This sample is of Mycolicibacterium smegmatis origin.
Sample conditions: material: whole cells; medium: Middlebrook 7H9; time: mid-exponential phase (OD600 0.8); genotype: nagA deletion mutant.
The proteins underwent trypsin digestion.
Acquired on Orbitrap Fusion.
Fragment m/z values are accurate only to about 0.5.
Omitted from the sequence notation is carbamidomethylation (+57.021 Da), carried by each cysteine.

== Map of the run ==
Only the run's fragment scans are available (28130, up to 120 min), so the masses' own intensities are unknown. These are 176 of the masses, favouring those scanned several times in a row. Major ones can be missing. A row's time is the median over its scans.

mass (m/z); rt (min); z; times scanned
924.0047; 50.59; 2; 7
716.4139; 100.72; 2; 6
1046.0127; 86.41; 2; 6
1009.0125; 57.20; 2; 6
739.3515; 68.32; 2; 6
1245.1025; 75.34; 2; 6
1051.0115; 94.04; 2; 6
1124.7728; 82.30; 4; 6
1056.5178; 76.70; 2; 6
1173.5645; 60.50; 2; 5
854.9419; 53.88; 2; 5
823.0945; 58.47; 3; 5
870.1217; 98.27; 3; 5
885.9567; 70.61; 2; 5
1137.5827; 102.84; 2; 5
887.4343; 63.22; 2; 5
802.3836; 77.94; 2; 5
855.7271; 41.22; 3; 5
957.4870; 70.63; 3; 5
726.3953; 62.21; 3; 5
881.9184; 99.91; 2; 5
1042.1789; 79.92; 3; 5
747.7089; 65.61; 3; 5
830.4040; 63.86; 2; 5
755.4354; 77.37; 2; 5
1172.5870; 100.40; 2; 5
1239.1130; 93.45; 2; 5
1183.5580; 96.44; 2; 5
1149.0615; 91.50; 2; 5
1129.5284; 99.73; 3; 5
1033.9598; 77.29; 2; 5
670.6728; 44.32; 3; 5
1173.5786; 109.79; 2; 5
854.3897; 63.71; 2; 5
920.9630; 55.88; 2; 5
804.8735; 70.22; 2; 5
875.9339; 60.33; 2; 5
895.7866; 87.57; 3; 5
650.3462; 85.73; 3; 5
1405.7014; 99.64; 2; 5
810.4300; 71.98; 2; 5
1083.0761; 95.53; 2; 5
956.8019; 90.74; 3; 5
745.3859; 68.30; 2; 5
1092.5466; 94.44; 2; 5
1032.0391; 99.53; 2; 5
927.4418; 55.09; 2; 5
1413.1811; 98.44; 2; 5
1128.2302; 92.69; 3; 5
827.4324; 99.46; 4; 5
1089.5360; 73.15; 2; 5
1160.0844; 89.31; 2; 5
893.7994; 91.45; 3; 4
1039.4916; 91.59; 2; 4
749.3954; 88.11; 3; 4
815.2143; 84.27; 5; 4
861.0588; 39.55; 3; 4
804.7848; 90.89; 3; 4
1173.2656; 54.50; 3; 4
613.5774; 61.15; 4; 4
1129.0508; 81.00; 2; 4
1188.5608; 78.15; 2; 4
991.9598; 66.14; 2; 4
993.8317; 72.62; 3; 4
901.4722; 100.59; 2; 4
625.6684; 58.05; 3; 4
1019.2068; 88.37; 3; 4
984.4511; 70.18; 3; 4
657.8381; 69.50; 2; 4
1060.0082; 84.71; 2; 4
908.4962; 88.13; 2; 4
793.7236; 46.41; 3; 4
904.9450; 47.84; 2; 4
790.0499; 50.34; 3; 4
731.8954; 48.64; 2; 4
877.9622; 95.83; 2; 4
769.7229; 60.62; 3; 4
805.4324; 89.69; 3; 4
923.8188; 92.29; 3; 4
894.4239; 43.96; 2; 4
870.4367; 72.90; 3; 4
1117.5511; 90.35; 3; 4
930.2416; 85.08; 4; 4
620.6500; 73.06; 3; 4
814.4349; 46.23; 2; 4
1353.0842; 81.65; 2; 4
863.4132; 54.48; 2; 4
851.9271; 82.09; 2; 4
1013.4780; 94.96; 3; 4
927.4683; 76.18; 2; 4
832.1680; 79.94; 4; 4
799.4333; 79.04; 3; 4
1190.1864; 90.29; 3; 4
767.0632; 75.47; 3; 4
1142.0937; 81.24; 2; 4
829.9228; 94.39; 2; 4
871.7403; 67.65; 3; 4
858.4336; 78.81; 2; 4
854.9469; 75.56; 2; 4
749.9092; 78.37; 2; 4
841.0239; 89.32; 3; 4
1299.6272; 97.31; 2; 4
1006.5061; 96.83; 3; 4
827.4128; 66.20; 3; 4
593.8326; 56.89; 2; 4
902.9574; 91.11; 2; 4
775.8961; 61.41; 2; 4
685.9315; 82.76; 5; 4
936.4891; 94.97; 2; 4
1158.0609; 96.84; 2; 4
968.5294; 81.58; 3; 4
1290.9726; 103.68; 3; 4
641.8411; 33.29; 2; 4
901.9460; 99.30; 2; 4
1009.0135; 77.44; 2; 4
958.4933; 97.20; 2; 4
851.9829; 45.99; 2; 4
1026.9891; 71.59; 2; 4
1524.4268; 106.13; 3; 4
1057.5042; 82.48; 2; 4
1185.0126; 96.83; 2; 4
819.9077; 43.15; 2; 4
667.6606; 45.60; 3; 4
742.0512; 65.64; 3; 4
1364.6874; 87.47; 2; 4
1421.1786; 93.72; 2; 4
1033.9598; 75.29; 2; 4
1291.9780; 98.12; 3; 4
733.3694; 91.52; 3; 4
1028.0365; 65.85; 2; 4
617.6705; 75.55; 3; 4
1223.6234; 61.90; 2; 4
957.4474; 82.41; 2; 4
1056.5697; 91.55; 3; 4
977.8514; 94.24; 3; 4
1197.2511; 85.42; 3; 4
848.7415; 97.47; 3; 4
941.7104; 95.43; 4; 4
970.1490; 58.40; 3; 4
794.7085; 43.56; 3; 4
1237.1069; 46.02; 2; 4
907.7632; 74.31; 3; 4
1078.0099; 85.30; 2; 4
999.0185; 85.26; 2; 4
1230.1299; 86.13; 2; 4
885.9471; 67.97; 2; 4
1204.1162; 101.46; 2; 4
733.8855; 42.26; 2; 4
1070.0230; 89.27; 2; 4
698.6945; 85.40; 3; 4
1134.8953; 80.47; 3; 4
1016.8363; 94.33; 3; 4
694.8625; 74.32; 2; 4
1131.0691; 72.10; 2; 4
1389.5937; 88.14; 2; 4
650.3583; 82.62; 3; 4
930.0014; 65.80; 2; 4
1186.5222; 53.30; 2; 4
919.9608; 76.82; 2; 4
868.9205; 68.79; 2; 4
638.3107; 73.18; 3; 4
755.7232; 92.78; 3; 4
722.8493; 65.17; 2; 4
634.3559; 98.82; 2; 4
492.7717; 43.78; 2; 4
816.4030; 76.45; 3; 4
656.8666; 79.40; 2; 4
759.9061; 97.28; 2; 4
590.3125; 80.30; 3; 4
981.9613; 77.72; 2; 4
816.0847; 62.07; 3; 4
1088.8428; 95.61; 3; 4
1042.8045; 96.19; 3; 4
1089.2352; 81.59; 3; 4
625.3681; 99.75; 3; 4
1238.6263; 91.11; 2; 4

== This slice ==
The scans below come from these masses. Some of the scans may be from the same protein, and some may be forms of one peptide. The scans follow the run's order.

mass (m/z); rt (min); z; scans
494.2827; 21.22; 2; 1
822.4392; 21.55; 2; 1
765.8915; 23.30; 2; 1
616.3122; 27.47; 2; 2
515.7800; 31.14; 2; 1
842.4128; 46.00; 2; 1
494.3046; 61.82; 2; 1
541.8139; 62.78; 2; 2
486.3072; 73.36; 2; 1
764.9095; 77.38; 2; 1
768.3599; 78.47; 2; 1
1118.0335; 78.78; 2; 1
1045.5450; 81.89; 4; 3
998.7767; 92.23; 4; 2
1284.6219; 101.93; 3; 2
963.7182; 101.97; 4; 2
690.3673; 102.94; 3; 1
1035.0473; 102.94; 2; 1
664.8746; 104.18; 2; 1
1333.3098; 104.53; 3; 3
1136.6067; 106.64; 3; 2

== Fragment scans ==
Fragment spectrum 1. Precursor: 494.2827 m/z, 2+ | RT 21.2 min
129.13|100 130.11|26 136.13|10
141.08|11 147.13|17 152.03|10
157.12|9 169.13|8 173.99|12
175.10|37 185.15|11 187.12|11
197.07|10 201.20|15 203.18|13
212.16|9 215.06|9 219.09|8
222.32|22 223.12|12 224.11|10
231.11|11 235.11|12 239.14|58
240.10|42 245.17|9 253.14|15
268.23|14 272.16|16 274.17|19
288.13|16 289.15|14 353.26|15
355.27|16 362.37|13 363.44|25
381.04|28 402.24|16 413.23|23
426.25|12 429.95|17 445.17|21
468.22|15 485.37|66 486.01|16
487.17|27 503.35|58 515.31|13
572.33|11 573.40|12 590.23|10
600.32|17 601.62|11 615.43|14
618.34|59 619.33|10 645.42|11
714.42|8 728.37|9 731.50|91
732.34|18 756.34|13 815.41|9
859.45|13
Identified fragments: 175.10 -> y1 +R; 289.15 -> y2 +N; 402.24 -> y3 +L; 503.35 -> y4 +T; 618.34 -> y5 +D; 731.50 -> y6 +I; 859.45 -> y7 +K; 157.12 -> y1-H2O; 272.16 -> y2-NH3; 600.32 -> y5-H2O; 714.42 -> y6-NH3; 239.14 -> b2-H2O; 353.26 -> b3-NH3; 619.33 -> y5 isotope; 732.34 -> y6 isotope
Peptide call: QKIDTLNR
Probability correct: 0.99
From: Secreted chorismate mutase (MSMEG_2111, A0QU81)

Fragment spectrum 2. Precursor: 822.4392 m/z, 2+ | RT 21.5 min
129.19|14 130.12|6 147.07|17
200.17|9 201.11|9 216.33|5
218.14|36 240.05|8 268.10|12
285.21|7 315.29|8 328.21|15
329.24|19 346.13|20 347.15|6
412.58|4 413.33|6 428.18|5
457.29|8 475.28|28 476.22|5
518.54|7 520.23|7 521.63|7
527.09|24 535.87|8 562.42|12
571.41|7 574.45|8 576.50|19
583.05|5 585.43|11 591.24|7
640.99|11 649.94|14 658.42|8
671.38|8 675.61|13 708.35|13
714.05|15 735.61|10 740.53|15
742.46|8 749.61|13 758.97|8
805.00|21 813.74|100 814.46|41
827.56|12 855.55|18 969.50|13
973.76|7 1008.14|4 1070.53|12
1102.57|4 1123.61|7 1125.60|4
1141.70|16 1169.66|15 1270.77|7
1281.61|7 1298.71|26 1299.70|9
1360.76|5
Identified fragments: 147.07 -> y1 +K; 218.14 -> y2 +A; 346.13 -> y3 +Q; 475.28 -> y4 +E; 574.45 -> y5 +V; 1102.57 -> y10; 285.21 -> b2 +QR; 413.33 -> b3 +K; 671.38 -> b5 +EE; 742.46 -> b6 +A; 855.55 -> b7 +I; 969.50 -> b8 +N; 1070.53 -> b9 +T; 535.87 -> b9++; 1169.66 -> b10 +V; 585.43 -> b10++; 1298.71 -> b11 +E; 649.94 -> b11++; 714.05 -> b12++ +Q; 129.19 -> y1-H2O; 200.17 -> y2-H2O; 201.11 -> y2-NH3; 328.21 -> y3-H2O; 329.24 -> y3-NH3; 457.29 -> y4-H2O; 658.42 -> y6-NH3; 268.10 -> b2-NH3; 1281.61 -> b11-NH3; 1141.70 -> a10; 1270.77 -> a11; 749.61 -> b13++ or y13-H2O++; 813.74 -> precursor-H2O++; 476.22 -> y4 isotope; 1299.70 -> b11 isotope
Peptide call: QRKEEAINTVEQAK
Probability correct: 0.98
From: IF2 family translation initiation factor (MSMEI_1908, I7FA18)

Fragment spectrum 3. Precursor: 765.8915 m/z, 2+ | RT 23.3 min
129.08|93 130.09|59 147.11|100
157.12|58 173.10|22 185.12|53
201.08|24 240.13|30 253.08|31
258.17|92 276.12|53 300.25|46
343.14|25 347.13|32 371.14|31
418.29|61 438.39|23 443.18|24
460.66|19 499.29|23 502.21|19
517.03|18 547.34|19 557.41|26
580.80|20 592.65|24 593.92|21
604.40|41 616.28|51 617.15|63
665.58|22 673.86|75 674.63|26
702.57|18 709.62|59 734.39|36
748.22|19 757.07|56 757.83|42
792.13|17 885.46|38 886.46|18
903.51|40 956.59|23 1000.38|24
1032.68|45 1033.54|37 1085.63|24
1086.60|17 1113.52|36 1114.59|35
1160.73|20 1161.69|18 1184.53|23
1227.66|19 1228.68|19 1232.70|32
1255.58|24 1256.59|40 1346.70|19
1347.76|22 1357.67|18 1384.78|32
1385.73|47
Identified fragments: 147.11 -> y1 +K; 276.12 -> y2 +E; 347.13 -> y3 +A; 418.29 -> y4 +A; 547.34 -> y5 +E; 903.51 -> y8 +TRV; 1032.68 -> y9 +E; 517.03 -> y9++; 1160.73 -> y10 +Q; 580.80 -> y10++; 616.28 -> y11++ +A; 1346.70 -> y12 +D; 673.86 -> y12++; 709.62 -> y13++ +A; 185.12 -> b2 +LA; 300.25 -> b3 +D; 371.14 -> b4 +A; 499.29 -> b5 +Q; 885.46 -> b8 +ETR; 1113.52 -> b10 +VE; 557.41 -> b10++; 1184.53 -> b11 +A; 1255.58 -> b12 +A; 1384.78 -> b13 +E; 129.08 -> y1-H2O; 157.12 -> a2; 343.14 -> a4; 1227.66 -> a12; 443.18 -> b8++ or y8-H2O++; 757.07 -> precursor-H2O++; 1033.54 -> y9 isotope; 1161.69 -> y10 isotope
Peptide call: LADAQETRVEAAEK
Probability correct: 0.99
From: IF2 family translation initiation factor (MSMEI_1908, I7FA18)

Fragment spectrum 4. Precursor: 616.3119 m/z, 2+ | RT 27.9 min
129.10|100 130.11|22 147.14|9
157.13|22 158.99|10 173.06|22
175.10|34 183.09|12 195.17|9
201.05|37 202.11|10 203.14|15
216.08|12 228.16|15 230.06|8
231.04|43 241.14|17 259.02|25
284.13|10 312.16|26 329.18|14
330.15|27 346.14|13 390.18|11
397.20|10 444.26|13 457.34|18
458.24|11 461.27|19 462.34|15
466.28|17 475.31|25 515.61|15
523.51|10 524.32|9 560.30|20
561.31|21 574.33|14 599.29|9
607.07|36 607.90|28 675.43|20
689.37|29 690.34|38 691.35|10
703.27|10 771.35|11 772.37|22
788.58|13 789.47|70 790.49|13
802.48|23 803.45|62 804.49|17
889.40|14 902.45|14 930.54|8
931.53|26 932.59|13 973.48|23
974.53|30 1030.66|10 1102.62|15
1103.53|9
Compared with scan 2, this peptide measures about 412.25 Da lighter. Recurring here: that scan's y1, y3, y4, y5 and y10. Moved by the same mass: that scan's b5 to 259.02 (b2 here), b6 to 330.15 (b3 here).
Identified fragments: 147.14 -> y1 +K; 346.14 -> y3 +QA; 475.31 -> y4 +E; 574.33 -> y5 +V; 675.43 -> y6 +T; 789.47 -> y7 +N; 902.45 -> y8 +I; 973.48 -> y9 +A; 1102.62 -> y10 +E; 259.02 -> b2 +EE; 330.15 -> b3 +A; 129.10 -> y1-H2O; 772.37 -> y7-NH3; 241.14 -> b2-H2O; 312.16 -> b3-H2O; 231.04 -> a2; 329.18 -> y3-NH3 or y6-H2O++; 607.07 -> precursor-H2O++; 790.49 -> y7 isotope; 1103.53 -> y10 isotope
Peptide call: EEAINTVEQAK
Probability correct: 0.99
From: IF2 family translation initiation factor (MSMEI_1908, I7FA18)

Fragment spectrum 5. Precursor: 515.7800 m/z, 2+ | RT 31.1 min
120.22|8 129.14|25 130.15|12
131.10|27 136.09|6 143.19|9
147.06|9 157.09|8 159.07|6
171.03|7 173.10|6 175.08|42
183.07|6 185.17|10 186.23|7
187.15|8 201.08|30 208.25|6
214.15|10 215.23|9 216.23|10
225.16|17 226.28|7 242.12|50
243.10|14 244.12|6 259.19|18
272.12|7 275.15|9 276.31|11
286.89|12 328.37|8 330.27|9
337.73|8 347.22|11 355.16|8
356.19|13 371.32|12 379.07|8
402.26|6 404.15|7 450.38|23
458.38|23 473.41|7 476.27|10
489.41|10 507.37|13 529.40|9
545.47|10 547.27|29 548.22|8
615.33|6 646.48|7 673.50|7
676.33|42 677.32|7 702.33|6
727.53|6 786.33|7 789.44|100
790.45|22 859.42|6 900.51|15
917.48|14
Identified fragments: 175.08 -> y1 +R; 276.31 -> y2 +T; 347.22 -> y3 +A; 476.27 -> y4 +E; 547.27 -> y5 +A; 676.33 -> y6 +E; 789.44 -> y7 +L; 917.48 -> y8 +Q; 242.12 -> b2 +IQ; 355.16 -> b3 +L; 157.09 -> y1-H2O; 259.19 -> y2-NH3; 225.16 -> b2-NH3; 214.15 -> a2; 548.22 -> y5 isotope; 677.32 -> y6 isotope; 790.45 -> y7 isotope
Peptide call: IQLEAEATR
Probability correct: 0.99
From: IF2 family translation initiation factor (MSMEI_1908, I7FA18)

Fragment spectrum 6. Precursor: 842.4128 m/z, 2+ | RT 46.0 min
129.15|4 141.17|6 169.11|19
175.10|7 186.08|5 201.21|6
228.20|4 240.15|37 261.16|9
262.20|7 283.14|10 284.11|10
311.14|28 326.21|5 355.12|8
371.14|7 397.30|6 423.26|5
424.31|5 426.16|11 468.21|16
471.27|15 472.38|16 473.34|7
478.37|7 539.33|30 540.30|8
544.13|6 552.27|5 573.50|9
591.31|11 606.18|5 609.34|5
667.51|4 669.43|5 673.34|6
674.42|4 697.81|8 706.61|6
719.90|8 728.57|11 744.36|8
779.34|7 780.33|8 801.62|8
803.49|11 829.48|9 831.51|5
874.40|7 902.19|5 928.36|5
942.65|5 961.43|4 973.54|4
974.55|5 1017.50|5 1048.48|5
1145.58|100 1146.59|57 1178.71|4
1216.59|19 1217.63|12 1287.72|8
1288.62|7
Identified fragments: 175.10 -> y1 +R; 262.20 -> y2 +S; 478.37 -> y4 +SE; 591.31 -> y5 +L; 803.49 -> y7 +PD; 874.40 -> y8 +A; 961.43 -> y9 +S; 1048.48 -> y10 +S; 1145.58 -> y11 +P; 573.50 -> y11++; 1216.59 -> y12 +A; 1287.72 -> y13 +A; 728.57 -> y15++ +PA; 326.21 -> b3 +LDP; 397.30 -> b4 +A; 468.21 -> b5 +A; 539.33 -> b6 +A; 472.38 -> y9-H2O++; 201.21 -> a2; 1178.71 -> a13; 540.30 -> b6 isotope; 1146.59 -> y11 isotope; 1217.63 -> y12 isotope; 1288.62 -> y13 isotope
Peptide call: LDPAAAPSSAPDLSESR
Probability correct: 0.99
From: Secreted chorismate mutase (MSMEG_2111, A0QU81)

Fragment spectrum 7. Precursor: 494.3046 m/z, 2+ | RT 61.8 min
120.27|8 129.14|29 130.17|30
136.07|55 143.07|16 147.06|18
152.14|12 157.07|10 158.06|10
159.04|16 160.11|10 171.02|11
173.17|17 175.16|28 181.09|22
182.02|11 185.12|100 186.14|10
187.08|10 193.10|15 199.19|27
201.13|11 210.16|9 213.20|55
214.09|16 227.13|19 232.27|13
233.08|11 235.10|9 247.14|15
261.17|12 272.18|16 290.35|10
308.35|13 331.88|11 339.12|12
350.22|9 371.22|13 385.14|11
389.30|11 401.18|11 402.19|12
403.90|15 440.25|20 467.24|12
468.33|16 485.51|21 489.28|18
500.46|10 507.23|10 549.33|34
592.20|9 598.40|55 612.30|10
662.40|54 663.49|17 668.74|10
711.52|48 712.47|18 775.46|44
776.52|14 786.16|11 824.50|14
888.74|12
Identified fragments: 175.16 -> y1 +R; 402.19 -> y3 +LN; 549.33 -> y4 +M(+15.99); 662.40 -> y5 +L; 331.88 -> y5++; 775.46 -> y6 +I; 213.20 -> b2 +VL; 272.18 -> y2-NH3; 308.35 -> b3-H2O; 185.12 -> a2; 485.51 -> precursor-H2O++; 663.49 -> y5 isotope; 776.52 -> y6 isotope
Peptide call: VLILM(+15.99)LNR
Probability correct: 0.99
From: Long-chain-fatty-acid--CoA ligase FadD13 (MSMEI_0128, I7G2I8)

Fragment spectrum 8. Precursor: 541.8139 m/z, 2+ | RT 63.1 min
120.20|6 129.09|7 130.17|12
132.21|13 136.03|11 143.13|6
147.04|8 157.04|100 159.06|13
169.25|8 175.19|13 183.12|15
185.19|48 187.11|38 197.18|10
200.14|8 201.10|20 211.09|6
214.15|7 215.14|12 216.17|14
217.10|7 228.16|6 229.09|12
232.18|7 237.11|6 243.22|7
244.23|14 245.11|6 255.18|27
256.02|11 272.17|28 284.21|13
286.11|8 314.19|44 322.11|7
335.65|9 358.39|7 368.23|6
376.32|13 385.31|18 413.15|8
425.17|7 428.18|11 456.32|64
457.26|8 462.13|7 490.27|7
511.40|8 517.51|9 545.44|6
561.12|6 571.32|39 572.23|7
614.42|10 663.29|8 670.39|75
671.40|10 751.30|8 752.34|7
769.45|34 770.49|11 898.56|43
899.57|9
Identified fragments: 175.19 -> y1 +R; 272.17 -> y2 +P; 456.32 -> y4 +AL; 571.32 -> y5 +D; 670.39 -> y6 +V; 335.65 -> y6++; 769.45 -> y7 +V; 898.56 -> y8 +E; 185.19 -> b2 +AL; 314.19 -> b3 +E; 413.15 -> b4 +V; 255.18 -> y2-NH3; 368.23 -> y3-NH3; 157.04 -> a2 or y1-H2O; 385.31 -> y3 or a4; 457.26 -> y4 isotope; 572.23 -> y5 isotope; 671.40 -> y6 isotope; 770.49 -> y7 isotope; 899.57 -> y8 isotope
Peptide call: ALEVVDALPR
Probability correct: 0.99
From: Long-chain-fatty-acid--CoA ligase FadD13 (MSMEI_0128, I7G2I8)

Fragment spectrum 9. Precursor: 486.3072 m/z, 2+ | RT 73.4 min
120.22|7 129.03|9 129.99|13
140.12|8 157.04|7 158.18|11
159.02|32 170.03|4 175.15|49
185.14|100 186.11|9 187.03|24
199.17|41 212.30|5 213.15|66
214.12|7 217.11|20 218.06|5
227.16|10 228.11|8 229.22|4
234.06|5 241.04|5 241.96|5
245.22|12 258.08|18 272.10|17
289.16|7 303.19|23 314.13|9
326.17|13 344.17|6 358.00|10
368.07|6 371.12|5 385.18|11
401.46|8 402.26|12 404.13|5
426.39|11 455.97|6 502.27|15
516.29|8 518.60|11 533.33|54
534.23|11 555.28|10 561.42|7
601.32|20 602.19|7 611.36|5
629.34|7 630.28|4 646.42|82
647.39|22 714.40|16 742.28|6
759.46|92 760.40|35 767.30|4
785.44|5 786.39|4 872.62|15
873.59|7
Against scan 7, the neutral mass is about 15.99 Da lighter. Shared peaks include that scan's b2, y1 and y3. Moved by the same mass: scan 7's y4 to 533.33, y5 to 646.42, y6 to 759.46.
Identified fragments: 175.15 -> y1 +R; 289.16 -> y2 +N; 402.26 -> y3 +L; 533.33 -> y4 +M; 646.42 -> y5 +L; 759.46 -> y6 +I; 872.62 -> y7 +L; 213.15 -> b2 +VL; 326.17 -> b3 +I; 157.04 -> y1-H2O; 158.18 -> y1-NH3; 272.10 -> y2-NH3; 385.18 -> y3-NH3; 516.29 -> y4-NH3; 629.34 -> y5-NH3; 185.14 -> a2; 534.23 -> y4 isotope; 647.39 -> y5 isotope; 760.40 -> y6 isotope; 873.59 -> y7 isotope
Peptide call: VLILMLNR
Probability correct: 0.99
From: Long-chain-fatty-acid--CoA ligase FadD13 (MSMEI_0128, I7G2I8)

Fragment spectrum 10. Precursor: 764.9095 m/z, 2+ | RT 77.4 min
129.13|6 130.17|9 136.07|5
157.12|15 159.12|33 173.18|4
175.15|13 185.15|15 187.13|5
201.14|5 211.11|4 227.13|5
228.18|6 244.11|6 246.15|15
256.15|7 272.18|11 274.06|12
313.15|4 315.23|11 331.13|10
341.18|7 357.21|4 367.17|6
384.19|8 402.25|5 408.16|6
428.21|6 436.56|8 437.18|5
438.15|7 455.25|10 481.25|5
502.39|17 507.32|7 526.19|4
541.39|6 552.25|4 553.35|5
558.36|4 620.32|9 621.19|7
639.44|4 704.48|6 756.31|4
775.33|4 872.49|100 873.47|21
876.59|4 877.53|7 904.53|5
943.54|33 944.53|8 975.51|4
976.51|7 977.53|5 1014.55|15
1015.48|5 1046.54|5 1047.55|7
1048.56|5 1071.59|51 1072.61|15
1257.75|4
Identified fragments: 175.15 -> y1 +R; 502.39 -> y4 +TLL; 704.48 -> y6 +SD; 872.49 -> y8 +PA; 943.54 -> y9 +A; 1014.55 -> y10 +A; 1071.59 -> y11 +G; 1257.75 -> y12 +W; 185.15 -> b2 +AL; 272.18 -> b3 +S; 384.19 -> y3-NH3; 620.32 -> y12-H2O++; 639.44 -> b7-H2O; 244.11 -> a3; 558.36 -> a6; 157.12 -> a2 or y1-H2O; 159.12 -> imm. W; 873.47 -> y8 isotope; 944.53 -> y9 isotope; 1015.48 -> y10 isotope; 1072.61 -> y11 isotope
Peptide call: ALSWGAAPASDTLLR
Probability correct: 0.99
From: Long-chain-fatty-acid--CoA ligase FadD13 (MSMEI_0128, I7G2I8)

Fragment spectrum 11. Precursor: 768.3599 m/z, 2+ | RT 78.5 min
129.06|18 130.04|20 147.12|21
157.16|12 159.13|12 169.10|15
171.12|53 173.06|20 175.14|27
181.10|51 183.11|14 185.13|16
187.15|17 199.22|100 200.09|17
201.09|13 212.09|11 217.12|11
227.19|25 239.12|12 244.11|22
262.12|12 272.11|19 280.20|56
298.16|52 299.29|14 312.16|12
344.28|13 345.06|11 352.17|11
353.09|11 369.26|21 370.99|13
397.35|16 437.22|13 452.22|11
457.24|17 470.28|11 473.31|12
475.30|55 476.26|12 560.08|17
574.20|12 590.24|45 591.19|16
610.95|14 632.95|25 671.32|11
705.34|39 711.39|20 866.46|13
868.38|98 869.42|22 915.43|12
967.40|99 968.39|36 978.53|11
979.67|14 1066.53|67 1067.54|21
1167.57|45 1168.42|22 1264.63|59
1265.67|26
Identified fragments: 175.14 -> y1 +R; 475.30 -> y3 +WN; 590.24 -> y4 +D; 705.34 -> y5 +D; 868.38 -> y6 +Y; 967.40 -> y7 +V; 1066.53 -> y8 +V; 1167.57 -> y9 +T; 1264.63 -> y10 +P; 632.95 -> y10++; 173.06 -> b2 +DG; 272.11 -> b3 +V; 369.26 -> b4 +P; 470.28 -> b5 +T; 157.16 -> y1-H2O; 457.24 -> y3-H2O; 452.22 -> b5-H2O; 244.11 -> a3; 159.13 -> imm. W; 476.26 -> y3 isotope; 591.19 -> y4 isotope; 869.42 -> y6 isotope; 968.39 -> y7 isotope; 1067.54 -> y8 isotope; 1168.42 -> y9 isotope; 1265.67 -> y10 isotope
Peptide call: DGVPTVVYDDWNR
Probability correct: 0.99
From: Sulfurtransferase (MSMEG_3238, A0QXB3)

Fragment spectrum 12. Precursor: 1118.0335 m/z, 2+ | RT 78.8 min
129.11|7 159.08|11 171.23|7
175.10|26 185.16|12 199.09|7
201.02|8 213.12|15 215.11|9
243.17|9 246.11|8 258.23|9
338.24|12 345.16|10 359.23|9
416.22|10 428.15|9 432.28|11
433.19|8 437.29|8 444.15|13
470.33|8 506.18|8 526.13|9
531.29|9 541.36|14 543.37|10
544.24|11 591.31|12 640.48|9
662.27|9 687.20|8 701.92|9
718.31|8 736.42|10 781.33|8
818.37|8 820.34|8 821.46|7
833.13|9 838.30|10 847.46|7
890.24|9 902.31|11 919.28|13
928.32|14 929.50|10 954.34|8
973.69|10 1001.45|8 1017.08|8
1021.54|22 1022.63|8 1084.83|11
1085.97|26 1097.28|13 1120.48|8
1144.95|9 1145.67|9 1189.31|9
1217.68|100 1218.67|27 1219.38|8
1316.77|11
Identified fragments: 175.10 -> y1 +R; 338.24 -> y2 +Y; 437.29 -> y3 +V; 736.42 -> y6 +GEI; 1021.54 -> y9 +GEV; 1120.48 -> y10 +V; 1217.68 -> y11 +P; 1316.77 -> y12 +V; 199.09 -> b2 +VV; 543.37 -> b5 +DDN; 919.28 -> b8 +M(+15.99)ND; 718.31 -> y6-H2O; 818.37 -> y7-NH3; 526.13 -> b5-NH3; 902.31 -> b8-NH3; 1001.45 -> b9-NH3; 171.23 -> a2; 662.27 -> a6; 1022.63 -> y9 isotope; 1218.67 -> y11 isotope
Peptide call: VVDDNM(+15.99)NDVPVGEVGEIVYR
Probability correct: 0.99
From: Long-chain-fatty-acid--CoA ligase FadD13 (MSMEI_0128, I7G2I8)

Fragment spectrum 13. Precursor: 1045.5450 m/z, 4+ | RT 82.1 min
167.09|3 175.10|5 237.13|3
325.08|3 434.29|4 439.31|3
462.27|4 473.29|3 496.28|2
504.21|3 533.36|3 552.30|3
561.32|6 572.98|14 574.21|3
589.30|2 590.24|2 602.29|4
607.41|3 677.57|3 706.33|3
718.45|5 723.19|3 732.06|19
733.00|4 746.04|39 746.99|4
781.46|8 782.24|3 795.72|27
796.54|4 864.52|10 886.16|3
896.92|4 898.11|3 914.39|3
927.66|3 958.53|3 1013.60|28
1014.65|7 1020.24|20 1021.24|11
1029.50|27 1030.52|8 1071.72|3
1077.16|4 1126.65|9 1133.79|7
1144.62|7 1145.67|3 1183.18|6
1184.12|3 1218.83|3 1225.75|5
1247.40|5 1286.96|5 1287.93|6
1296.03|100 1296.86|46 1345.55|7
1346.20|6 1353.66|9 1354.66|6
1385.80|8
Identified fragments: 175.10 -> y1 +R; 473.29 -> y4 +AQV; 602.29 -> y5 +E; 1144.62 -> y10; 572.98 -> y10++; 1020.24 -> y19++; 1133.79 -> y21++ +NL; 1183.18 -> y22++ +V; 1218.83 -> y23++ +A; 1247.40 -> y24++ +G; 1296.03 -> y25++ +P; 864.52 -> y25+++; 589.30 -> b5; 718.45 -> b6 +E; 914.39 -> b8 +PV; 1029.50 -> b9 +D; 1225.75 -> b11 +PV; 1353.66 -> b13 +AG; 746.04 -> b14++ +H; 795.72 -> b15++ +V; 462.27 -> a4; 561.32 -> a5; 1126.65 -> b10 or y10-H2O; 1030.52 -> b9 isotope; 1145.67 -> y10 isotope; 1354.66 -> b13 isotope
Peptide call: FRGEVEPVDPVAGHVPGAVNLPSTGLLNPDGTLRDEAQVR
Probability correct: 0.99
From: Sulfurtransferase (MSMEG_3238, A0QXB3)

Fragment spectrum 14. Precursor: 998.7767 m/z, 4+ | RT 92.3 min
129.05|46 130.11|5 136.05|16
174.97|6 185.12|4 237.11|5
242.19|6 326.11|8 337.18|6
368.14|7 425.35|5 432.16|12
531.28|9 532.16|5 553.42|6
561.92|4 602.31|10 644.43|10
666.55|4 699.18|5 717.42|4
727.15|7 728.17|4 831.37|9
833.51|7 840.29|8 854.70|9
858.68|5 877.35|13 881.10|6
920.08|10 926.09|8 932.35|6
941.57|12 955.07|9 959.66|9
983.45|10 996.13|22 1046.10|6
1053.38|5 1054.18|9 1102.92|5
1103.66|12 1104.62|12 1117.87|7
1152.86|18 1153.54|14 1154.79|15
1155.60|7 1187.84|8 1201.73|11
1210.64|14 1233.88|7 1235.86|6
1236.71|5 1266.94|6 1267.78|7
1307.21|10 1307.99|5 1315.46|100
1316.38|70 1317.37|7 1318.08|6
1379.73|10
Identified fragments: 174.97 -> y1 +R; 237.11 -> y5++; 602.31 -> y6 +E; 717.42 -> y7 +D; 831.37 -> y8 +N; 1201.73 -> y11 +AWL; 932.35 -> y17++; 996.13 -> y18++ +Q; 1152.86 -> y21++ +VVD; 1266.94 -> y23++ +LD; 1315.46 -> y24++ +P; 877.35 -> y24+++; 920.08 -> y25+++ +K; 1154.79 -> y31+++; 1187.84 -> y32+++ +V; 432.16 -> b3 +M(+15.99)FH; 531.28 -> b4 +V; 644.43 -> b5 +L; 858.68 -> b7 +TL; 959.66 -> b8 +T; 561.92 -> b9++ +Y; 1235.86 -> b10 +L; 955.07 -> b25+++; 941.57 -> b8-H2O; 1104.62 -> b9-H2O; 136.05 -> imm. Y; 1236.71 -> b10 isotope
Peptide call: M(+15.99)FHVLTLTYLKPLDVVDQTRPAHVAWLNDEVAAGR
Probability correct: 0.99
From: YCII-related protein (MSMEI_1008, I7G7V1)

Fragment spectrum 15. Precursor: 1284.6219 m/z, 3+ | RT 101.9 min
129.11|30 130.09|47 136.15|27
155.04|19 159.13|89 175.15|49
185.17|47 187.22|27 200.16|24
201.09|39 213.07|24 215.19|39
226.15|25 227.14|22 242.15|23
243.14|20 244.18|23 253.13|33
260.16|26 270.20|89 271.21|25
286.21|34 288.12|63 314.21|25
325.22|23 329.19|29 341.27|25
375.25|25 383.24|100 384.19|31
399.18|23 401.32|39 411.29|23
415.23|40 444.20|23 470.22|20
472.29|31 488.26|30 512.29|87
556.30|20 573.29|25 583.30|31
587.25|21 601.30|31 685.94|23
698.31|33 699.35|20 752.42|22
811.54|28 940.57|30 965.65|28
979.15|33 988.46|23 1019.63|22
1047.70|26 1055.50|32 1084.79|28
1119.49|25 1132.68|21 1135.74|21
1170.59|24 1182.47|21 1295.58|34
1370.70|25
Identified fragments: 175.15 -> y1 +R; 375.25 -> y3 +TV; 512.29 -> y4 +H; 314.21 -> y5++ +D; 811.54 -> y7 +LA; 940.57 -> y8 +E; 1055.50 -> y9 +D; 1170.59 -> y10 +D; 1370.70 -> y12 +SL; 685.94 -> y12++; 979.15 -> y18++; 1132.68 -> y21++ +GHL; 1084.79 -> y30+++; 288.12 -> b2 +WT; 401.32 -> b3 +L; 472.29 -> b4 +A; 601.30 -> b5 +E; 383.24 -> b3-H2O; 583.30 -> b5-H2O; 260.16 -> a2; 573.29 -> a5; 698.31 -> b6 or y6; 136.15 -> imm. Y; 159.13 -> imm. W; 384.19 -> b3-H2O isotope
Peptide call: WTLAEPNGEQAYLDGHLPGAVYVSLDDELADHTVR
Probability correct: 0.90
From: Sulfurtransferase (MSMEG_3238, A0QXB3)

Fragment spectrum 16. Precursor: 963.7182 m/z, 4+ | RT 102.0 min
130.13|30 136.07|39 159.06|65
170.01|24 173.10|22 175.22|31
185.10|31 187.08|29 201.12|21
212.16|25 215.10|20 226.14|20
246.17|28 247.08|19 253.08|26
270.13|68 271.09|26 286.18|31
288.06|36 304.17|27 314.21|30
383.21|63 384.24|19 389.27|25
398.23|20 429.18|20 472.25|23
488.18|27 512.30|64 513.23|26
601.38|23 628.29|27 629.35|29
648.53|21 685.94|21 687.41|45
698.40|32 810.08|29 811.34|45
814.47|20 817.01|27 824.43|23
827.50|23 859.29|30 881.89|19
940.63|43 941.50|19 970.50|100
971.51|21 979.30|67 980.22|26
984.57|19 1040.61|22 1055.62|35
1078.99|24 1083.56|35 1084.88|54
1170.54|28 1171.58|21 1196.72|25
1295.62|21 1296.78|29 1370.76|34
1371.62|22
The same neutral mass as scan 15, in a different charge state and at about the same time. Shared peaks include scan 15's y7, y8, y9, y10, y12, y12++, y18++ and y30+++.
Identified fragments: 175.22 -> y1 +R; 512.30 -> y4 +HTV; 314.21 -> y5++ +D; 811.34 -> y7 +LA; 940.63 -> y8 +E; 1055.62 -> y9 +D; 1170.54 -> y10 +D; 1370.76 -> y12 +SL; 685.94 -> y12++; 817.01 -> y14++ +YV; 979.30 -> y18++; 1084.88 -> y30+++; 288.06 -> b2 +WT; 472.25 -> b4 +LA; 601.38 -> b5 +E; 270.13 -> b2-H2O; 383.21 -> b3-H2O; 698.40 -> y6 or b6; 136.07 -> imm. Y; 159.06 -> imm. W; 384.24 -> b3-H2O isotope; 513.23 -> y4 isotope; 941.50 -> y8 isotope; 1171.58 -> y10 isotope; 1371.62 -> y12 isotope
Peptide call: WTLAEPNGEQAYLDGHLPGAVYVSLDDELADHTVR
Probability correct: 0.90
From: Sulfurtransferase (MSMEG_3238, A0QXB3)

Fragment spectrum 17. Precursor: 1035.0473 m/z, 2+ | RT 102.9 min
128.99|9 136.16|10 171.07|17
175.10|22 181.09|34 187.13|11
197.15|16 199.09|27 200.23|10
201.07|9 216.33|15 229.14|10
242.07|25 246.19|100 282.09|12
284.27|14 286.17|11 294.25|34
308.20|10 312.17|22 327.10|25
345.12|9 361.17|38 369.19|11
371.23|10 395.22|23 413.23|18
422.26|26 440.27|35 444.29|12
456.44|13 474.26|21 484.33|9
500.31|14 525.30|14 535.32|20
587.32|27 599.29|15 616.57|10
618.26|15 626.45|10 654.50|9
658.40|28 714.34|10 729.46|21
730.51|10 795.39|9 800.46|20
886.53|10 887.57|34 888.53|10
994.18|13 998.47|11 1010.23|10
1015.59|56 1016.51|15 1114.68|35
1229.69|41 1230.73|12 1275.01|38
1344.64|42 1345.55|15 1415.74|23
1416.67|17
Identified fragments: 175.10 -> y1 +R; 246.19 -> y2 +A; 361.17 -> y3 +D; 474.26 -> y4 +I; 587.32 -> y5 +L; 658.40 -> y6 +A; 729.46 -> y7 +A; 800.46 -> y8 +A; 887.57 -> y9 +S; 1015.59 -> y10 +Q; 1114.68 -> y11 +V; 1229.69 -> y12 +D; 1344.64 -> y13 +D; 1415.74 -> y14 +A; 128.99 -> b2 +GA; 242.07 -> b3 +L; 440.27 -> b5 +PT; 654.50 -> b7 +LT; 229.14 -> y2-NH3; 422.26 -> b5-H2O; 535.32 -> b6-H2O; 525.30 -> a6; 626.45 -> a7; 730.51 -> y7 isotope; 888.53 -> y9 isotope; 1016.51 -> y10 isotope; 1230.73 -> y12 isotope; 1345.55 -> y13 isotope; 1416.67 -> y14 isotope
Peptide call: GALPTLTADDVQSAAALIDAR
Probability correct: 0.99
From: Sulfurtransferase (MSMEG_3238, A0QXB3)

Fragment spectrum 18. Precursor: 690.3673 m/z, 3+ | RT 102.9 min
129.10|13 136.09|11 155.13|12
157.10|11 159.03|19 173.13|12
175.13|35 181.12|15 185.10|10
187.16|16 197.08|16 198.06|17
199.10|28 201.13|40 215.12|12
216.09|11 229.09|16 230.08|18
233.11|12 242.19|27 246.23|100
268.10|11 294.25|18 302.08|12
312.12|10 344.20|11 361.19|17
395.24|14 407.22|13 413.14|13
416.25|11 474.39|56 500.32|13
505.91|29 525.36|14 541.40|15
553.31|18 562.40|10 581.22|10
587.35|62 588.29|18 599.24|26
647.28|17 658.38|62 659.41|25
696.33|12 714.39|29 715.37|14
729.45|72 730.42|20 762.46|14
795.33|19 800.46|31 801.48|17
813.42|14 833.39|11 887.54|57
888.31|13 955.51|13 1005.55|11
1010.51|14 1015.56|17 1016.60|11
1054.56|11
Same neutral mass as scan 17, in a different charge state and at about the same time. Recurring here: scan 17's y3, y4, y5, y6, y7, y8, y9 and y10.
Identified fragments: 175.13 -> y1 +R; 246.23 -> y2 +A; 361.19 -> y3 +D; 181.12 -> y3++; 474.39 -> y4 +I; 587.35 -> y5 +L; 294.25 -> y5++; 658.38 -> y6 +A; 729.45 -> y7 +A; 800.46 -> y8 +A; 887.54 -> y9 +S; 1015.56 -> y10 +Q; 129.10 -> b2 +GA; 242.19 -> b3 +L; 553.31 -> b6 +PTL; 955.51 -> b10; 1054.56 -> b11 +V; 157.10 -> y1-H2O; 344.20 -> y3-NH3; 525.36 -> a6; 588.29 -> y5 isotope; 659.41 -> y6 isotope; 730.42 -> y7 isotope; 801.48 -> y8 isotope; 1016.60 -> y10 isotope
Peptide call: GALPTLTADDVQSAAALIDAR
Probability correct: 0.99
From: Sulfurtransferase (MSMEG_3238, A0QXB3)

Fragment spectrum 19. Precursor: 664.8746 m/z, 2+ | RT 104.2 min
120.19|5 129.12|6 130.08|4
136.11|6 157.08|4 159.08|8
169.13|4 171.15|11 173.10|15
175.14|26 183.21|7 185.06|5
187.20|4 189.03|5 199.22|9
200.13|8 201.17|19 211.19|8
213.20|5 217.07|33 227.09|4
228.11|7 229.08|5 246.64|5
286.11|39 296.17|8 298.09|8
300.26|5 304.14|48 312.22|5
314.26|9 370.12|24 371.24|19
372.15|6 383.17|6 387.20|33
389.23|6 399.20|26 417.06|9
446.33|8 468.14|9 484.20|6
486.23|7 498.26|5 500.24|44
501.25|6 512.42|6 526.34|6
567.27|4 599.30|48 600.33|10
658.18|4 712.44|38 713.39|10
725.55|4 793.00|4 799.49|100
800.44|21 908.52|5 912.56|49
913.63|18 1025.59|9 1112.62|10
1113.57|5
Identified fragments: 175.14 -> y1 +R; 387.20 -> y3 +PD; 500.24 -> y4 +L; 599.30 -> y5 +V; 712.44 -> y6 +L; 799.49 -> y7 +S; 912.56 -> y8 +L; 1025.59 -> y9 +L; 1112.62 -> y10 +S; 217.07 -> b2 +TD; 304.14 -> b3 +S; 417.06 -> b4 +L; 157.08 -> y1-H2O; 370.12 -> y3-NH3; 286.11 -> b3-H2O; 399.20 -> b4-H2O; 189.03 -> a2; 389.23 -> a4; 501.25 -> y4 isotope; 600.33 -> y5 isotope; 713.39 -> y6 isotope; 800.44 -> y7 isotope; 913.63 -> y8 isotope; 1113.57 -> y10 isotope
Peptide call: TDSLLSLVLPDR
Probability correct: 0.99
From: 4-phosphopantetheinyl transferase (MSMEI_2585, I7FJX6)

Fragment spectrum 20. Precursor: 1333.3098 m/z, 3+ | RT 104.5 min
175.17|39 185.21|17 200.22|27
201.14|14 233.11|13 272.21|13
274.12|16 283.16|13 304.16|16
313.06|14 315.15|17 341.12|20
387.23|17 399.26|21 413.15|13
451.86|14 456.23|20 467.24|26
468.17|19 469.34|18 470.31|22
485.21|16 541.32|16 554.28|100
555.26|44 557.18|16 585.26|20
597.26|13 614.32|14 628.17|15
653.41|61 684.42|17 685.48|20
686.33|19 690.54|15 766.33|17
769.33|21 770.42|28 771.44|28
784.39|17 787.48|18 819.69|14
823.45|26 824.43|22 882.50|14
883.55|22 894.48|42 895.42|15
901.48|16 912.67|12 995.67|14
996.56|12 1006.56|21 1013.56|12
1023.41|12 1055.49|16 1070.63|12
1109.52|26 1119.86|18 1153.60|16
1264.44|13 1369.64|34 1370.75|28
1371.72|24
Identified fragments: 175.17 -> y1 +R; 304.16 -> y2 +E; 467.24 -> y3 +Y; 554.28 -> y4 +S; 653.41 -> y5 +V; 766.33 -> y6 +L; 823.45 -> y7 +G; 894.48 -> y8 +A; 1109.52 -> y10 +SQ; 1369.64 -> y12 +PY; 685.48 -> y12++; 787.48 -> b8; 1013.56 -> b10 +LI; 456.23 -> b4-NH3; 769.33 -> b8-H2O; 882.50 -> b9-H2O; 1153.60 -> b12-H2O; 555.26 -> y4 isotope; 895.42 -> y8 isotope; 1370.75 -> y12 isotope
Peptide call: QESQTGGVLITGDISVEDAQALTEADPYSQAGLVSYER
Probability correct: 0.90
From: YCII-related protein (MSMEI_1008, I7G7V1)

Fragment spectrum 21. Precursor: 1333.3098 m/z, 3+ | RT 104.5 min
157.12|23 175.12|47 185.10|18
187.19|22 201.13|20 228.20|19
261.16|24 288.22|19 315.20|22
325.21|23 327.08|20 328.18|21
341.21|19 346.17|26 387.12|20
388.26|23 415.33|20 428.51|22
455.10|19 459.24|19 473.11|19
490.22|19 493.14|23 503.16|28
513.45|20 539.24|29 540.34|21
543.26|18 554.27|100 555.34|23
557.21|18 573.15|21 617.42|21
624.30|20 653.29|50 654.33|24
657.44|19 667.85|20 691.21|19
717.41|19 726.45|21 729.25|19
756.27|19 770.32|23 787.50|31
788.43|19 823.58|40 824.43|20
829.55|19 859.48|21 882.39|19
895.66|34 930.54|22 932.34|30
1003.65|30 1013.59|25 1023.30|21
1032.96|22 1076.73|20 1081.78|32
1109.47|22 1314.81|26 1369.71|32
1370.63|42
Same precursor as scan 20 and at about the same time. Shared peaks include that scan's b8, b10, y1, y4, y5, y7, y10 and y12.
Identified fragments: 175.12 -> y1 +R; 554.27 -> y4 +SYE; 653.29 -> y5 +V; 823.58 -> y7 +GL; 1109.47 -> y10 +SQA; 1369.71 -> y12 +PY; 473.11 -> b4; 787.50 -> b8; 1013.59 -> b10 +LI; 157.12 -> y1-H2O; 328.18 -> b3-NH3; 557.21 -> b5-NH3; 770.32 -> b8-NH3; 882.39 -> b9-H2O; 327.08 -> b3-H2O or y5++; 555.34 -> y4 isotope; 654.33 -> y5 isotope; 788.43 -> b8 isotope; 824.43 -> y7 isotope
Peptide call: QESQTGGVLITGDISVEDAQALTEADPYSQAGLVSYER
Probability correct: 0.60
From: YCII-related protein (MSMEI_1008, I7G7V1), if the peptide is right

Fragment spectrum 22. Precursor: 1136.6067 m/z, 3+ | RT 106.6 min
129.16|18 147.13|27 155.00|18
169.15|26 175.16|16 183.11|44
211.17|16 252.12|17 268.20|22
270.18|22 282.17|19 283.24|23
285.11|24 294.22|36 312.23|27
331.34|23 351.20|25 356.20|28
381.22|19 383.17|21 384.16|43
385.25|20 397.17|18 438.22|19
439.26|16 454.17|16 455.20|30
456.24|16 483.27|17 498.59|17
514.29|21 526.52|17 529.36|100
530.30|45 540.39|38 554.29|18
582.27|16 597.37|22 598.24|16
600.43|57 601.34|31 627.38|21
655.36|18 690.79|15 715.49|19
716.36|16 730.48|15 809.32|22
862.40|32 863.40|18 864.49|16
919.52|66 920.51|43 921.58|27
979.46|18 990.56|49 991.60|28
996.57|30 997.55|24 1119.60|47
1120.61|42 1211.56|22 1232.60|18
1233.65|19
Identified fragments: 147.13 -> y1 +K; 331.34 -> y3 +AL; 529.36 -> y5 +PT; 600.43 -> y6 +A; 715.49 -> y7 +D; 862.40 -> y8 +F; 919.52 -> y9 +G; 990.56 -> y10 +A; 1119.60 -> y11 +E; 1232.60 -> y12 +L; 285.11 -> b4; 384.16 -> b5 +V; 483.27 -> b6 +V; 554.29 -> b7 +A; 655.36 -> b8 +T; 996.57 -> b11 +QNV; 1211.56 -> b13 +TN; 627.38 -> a8; 129.16 -> b2 or y1-H2O; 530.30 -> y5 isotope; 863.40 -> y8 isotope; 920.51 -> y9 isotope; 991.60 -> y10 isotope; 997.55 -> b11 isotope; 1120.61 -> y11 isotope
Peptide call: AGVGVVATQNVTNPALGPLTLDSLEAGFDAPTALK
Probability correct: 0.99
From: Fimbrial assembly protein FimA (MSMEG_1680, A0QT18)

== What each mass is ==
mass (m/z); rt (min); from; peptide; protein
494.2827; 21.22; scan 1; QKIDTLNR; MSMEG_2111
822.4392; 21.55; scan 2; QRKEEAINTVEQAK; IF2 family translation initiation factor (I7FA18)
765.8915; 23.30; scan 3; LADAQETRVEAAEK; IF2 family translation initiation factor (I7FA18)
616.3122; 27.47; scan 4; EEAINTVEQAK; IF2 family translation initiation factor (I7FA18)
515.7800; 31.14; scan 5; IQLEAEATR; IF2 family translation initiation factor (I7FA18)
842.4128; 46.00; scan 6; LDPAAAPSSAPDLSESR; MSMEG_2111
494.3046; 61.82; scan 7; VLILM(+15.99)LNR; Long-chain-fatty-acid--CoA ligase FadD13 (I7G2I8)
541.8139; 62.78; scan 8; ALEVVDALPR; Long-chain-fatty-acid--CoA ligase FadD13 (I7G2I8)
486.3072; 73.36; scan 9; VLILMLNR; Long-chain-fatty-acid--CoA ligase FadD13 (I7G2I8)
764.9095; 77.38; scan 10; ALSWGAAPASDTLLR; Long-chain-fatty-acid--CoA ligase FadD13 (I7G2I8)
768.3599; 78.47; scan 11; DGVPTVVYDDWNR; Sulfurtransferase (A0QXB3)
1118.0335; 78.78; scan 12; VVDDNM(+15.99)NDVPVGEVGEIVYR; Long-chain-fatty-acid--CoA ligase FadD13 (I7G2I8)
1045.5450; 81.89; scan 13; FRGEVEPVDPVAGHVPGAVNLPSTGLLNPDGTLRDEAQVR; Sulfurtransferase (A0QXB3)
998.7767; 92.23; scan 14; M(+15.99)FHVLTLTYLKPLDVVDQTRPAHVAWLNDEVAAGR; YCII-related protein (I7G7V1)
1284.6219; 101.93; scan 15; WTLAEPNGEQAYLDGHLPGAVYVSLDDELADHTVR; Sulfurtransferase (A0QXB3)
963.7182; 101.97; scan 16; WTLAEPNGEQAYLDGHLPGAVYVSLDDELADHTVR; Sulfurtransferase (A0QXB3)
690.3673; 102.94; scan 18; GALPTLTADDVQSAAALIDAR; Sulfurtransferase (A0QXB3)
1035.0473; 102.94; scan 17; GALPTLTADDVQSAAALIDAR; Sulfurtransferase (A0QXB3)
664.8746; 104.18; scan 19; TDSLLSLVLPDR; 4-phosphopantetheinyl transferase (I7FJX6)
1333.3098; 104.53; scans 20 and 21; QESQTGGVLITGDISVEDAQALTEADPYSQAGLVSYER; YCII-related protein (I7G7V1)
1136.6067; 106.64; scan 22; AGVGVVATQNVTNPALGPLTLDSLEAGFDAPTALK; Fimbrial assembly protein FimA (A0QT18)

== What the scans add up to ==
- Scans 1 and 6: 2 peptides of Secreted chorismate mutase (MSMEG_2111, A0QU81). These scans cover residues 105-129 of its 181 residues.
- Scans 2, 3, 4 and 5: 4 peptides of IF2 family translation initiation factor (MSMEI_1908, I7FA18). These scans cover residues 83-91, 167-180 and 188-201 of its 220 residues.
- Scans 7, 8, 9, 10 and 12: 4 peptides of Long-chain-fatty-acid--CoA ligase FadD13 (MSMEI_0128, I7G2I8). These scans cover residues 79-86, 304-318, 368-387 and 509-518 of its 553 residues.
- Scans 11, 13, 15, 16, 17 and 18: 4 peptides of Sulfurtransferase (MSMEG_3238, A0QXB3). These scans cover residues 32-66, 90-102, 159-179 and 184-223 of its 286 residues.
- Scans 14 and 20: 2 peptides of YCII-related protein (MSMEI_1008, I7G7V1). These scans cover residues 1-35 and 42-79 of its 91 residues. Scan 21 may belong here too.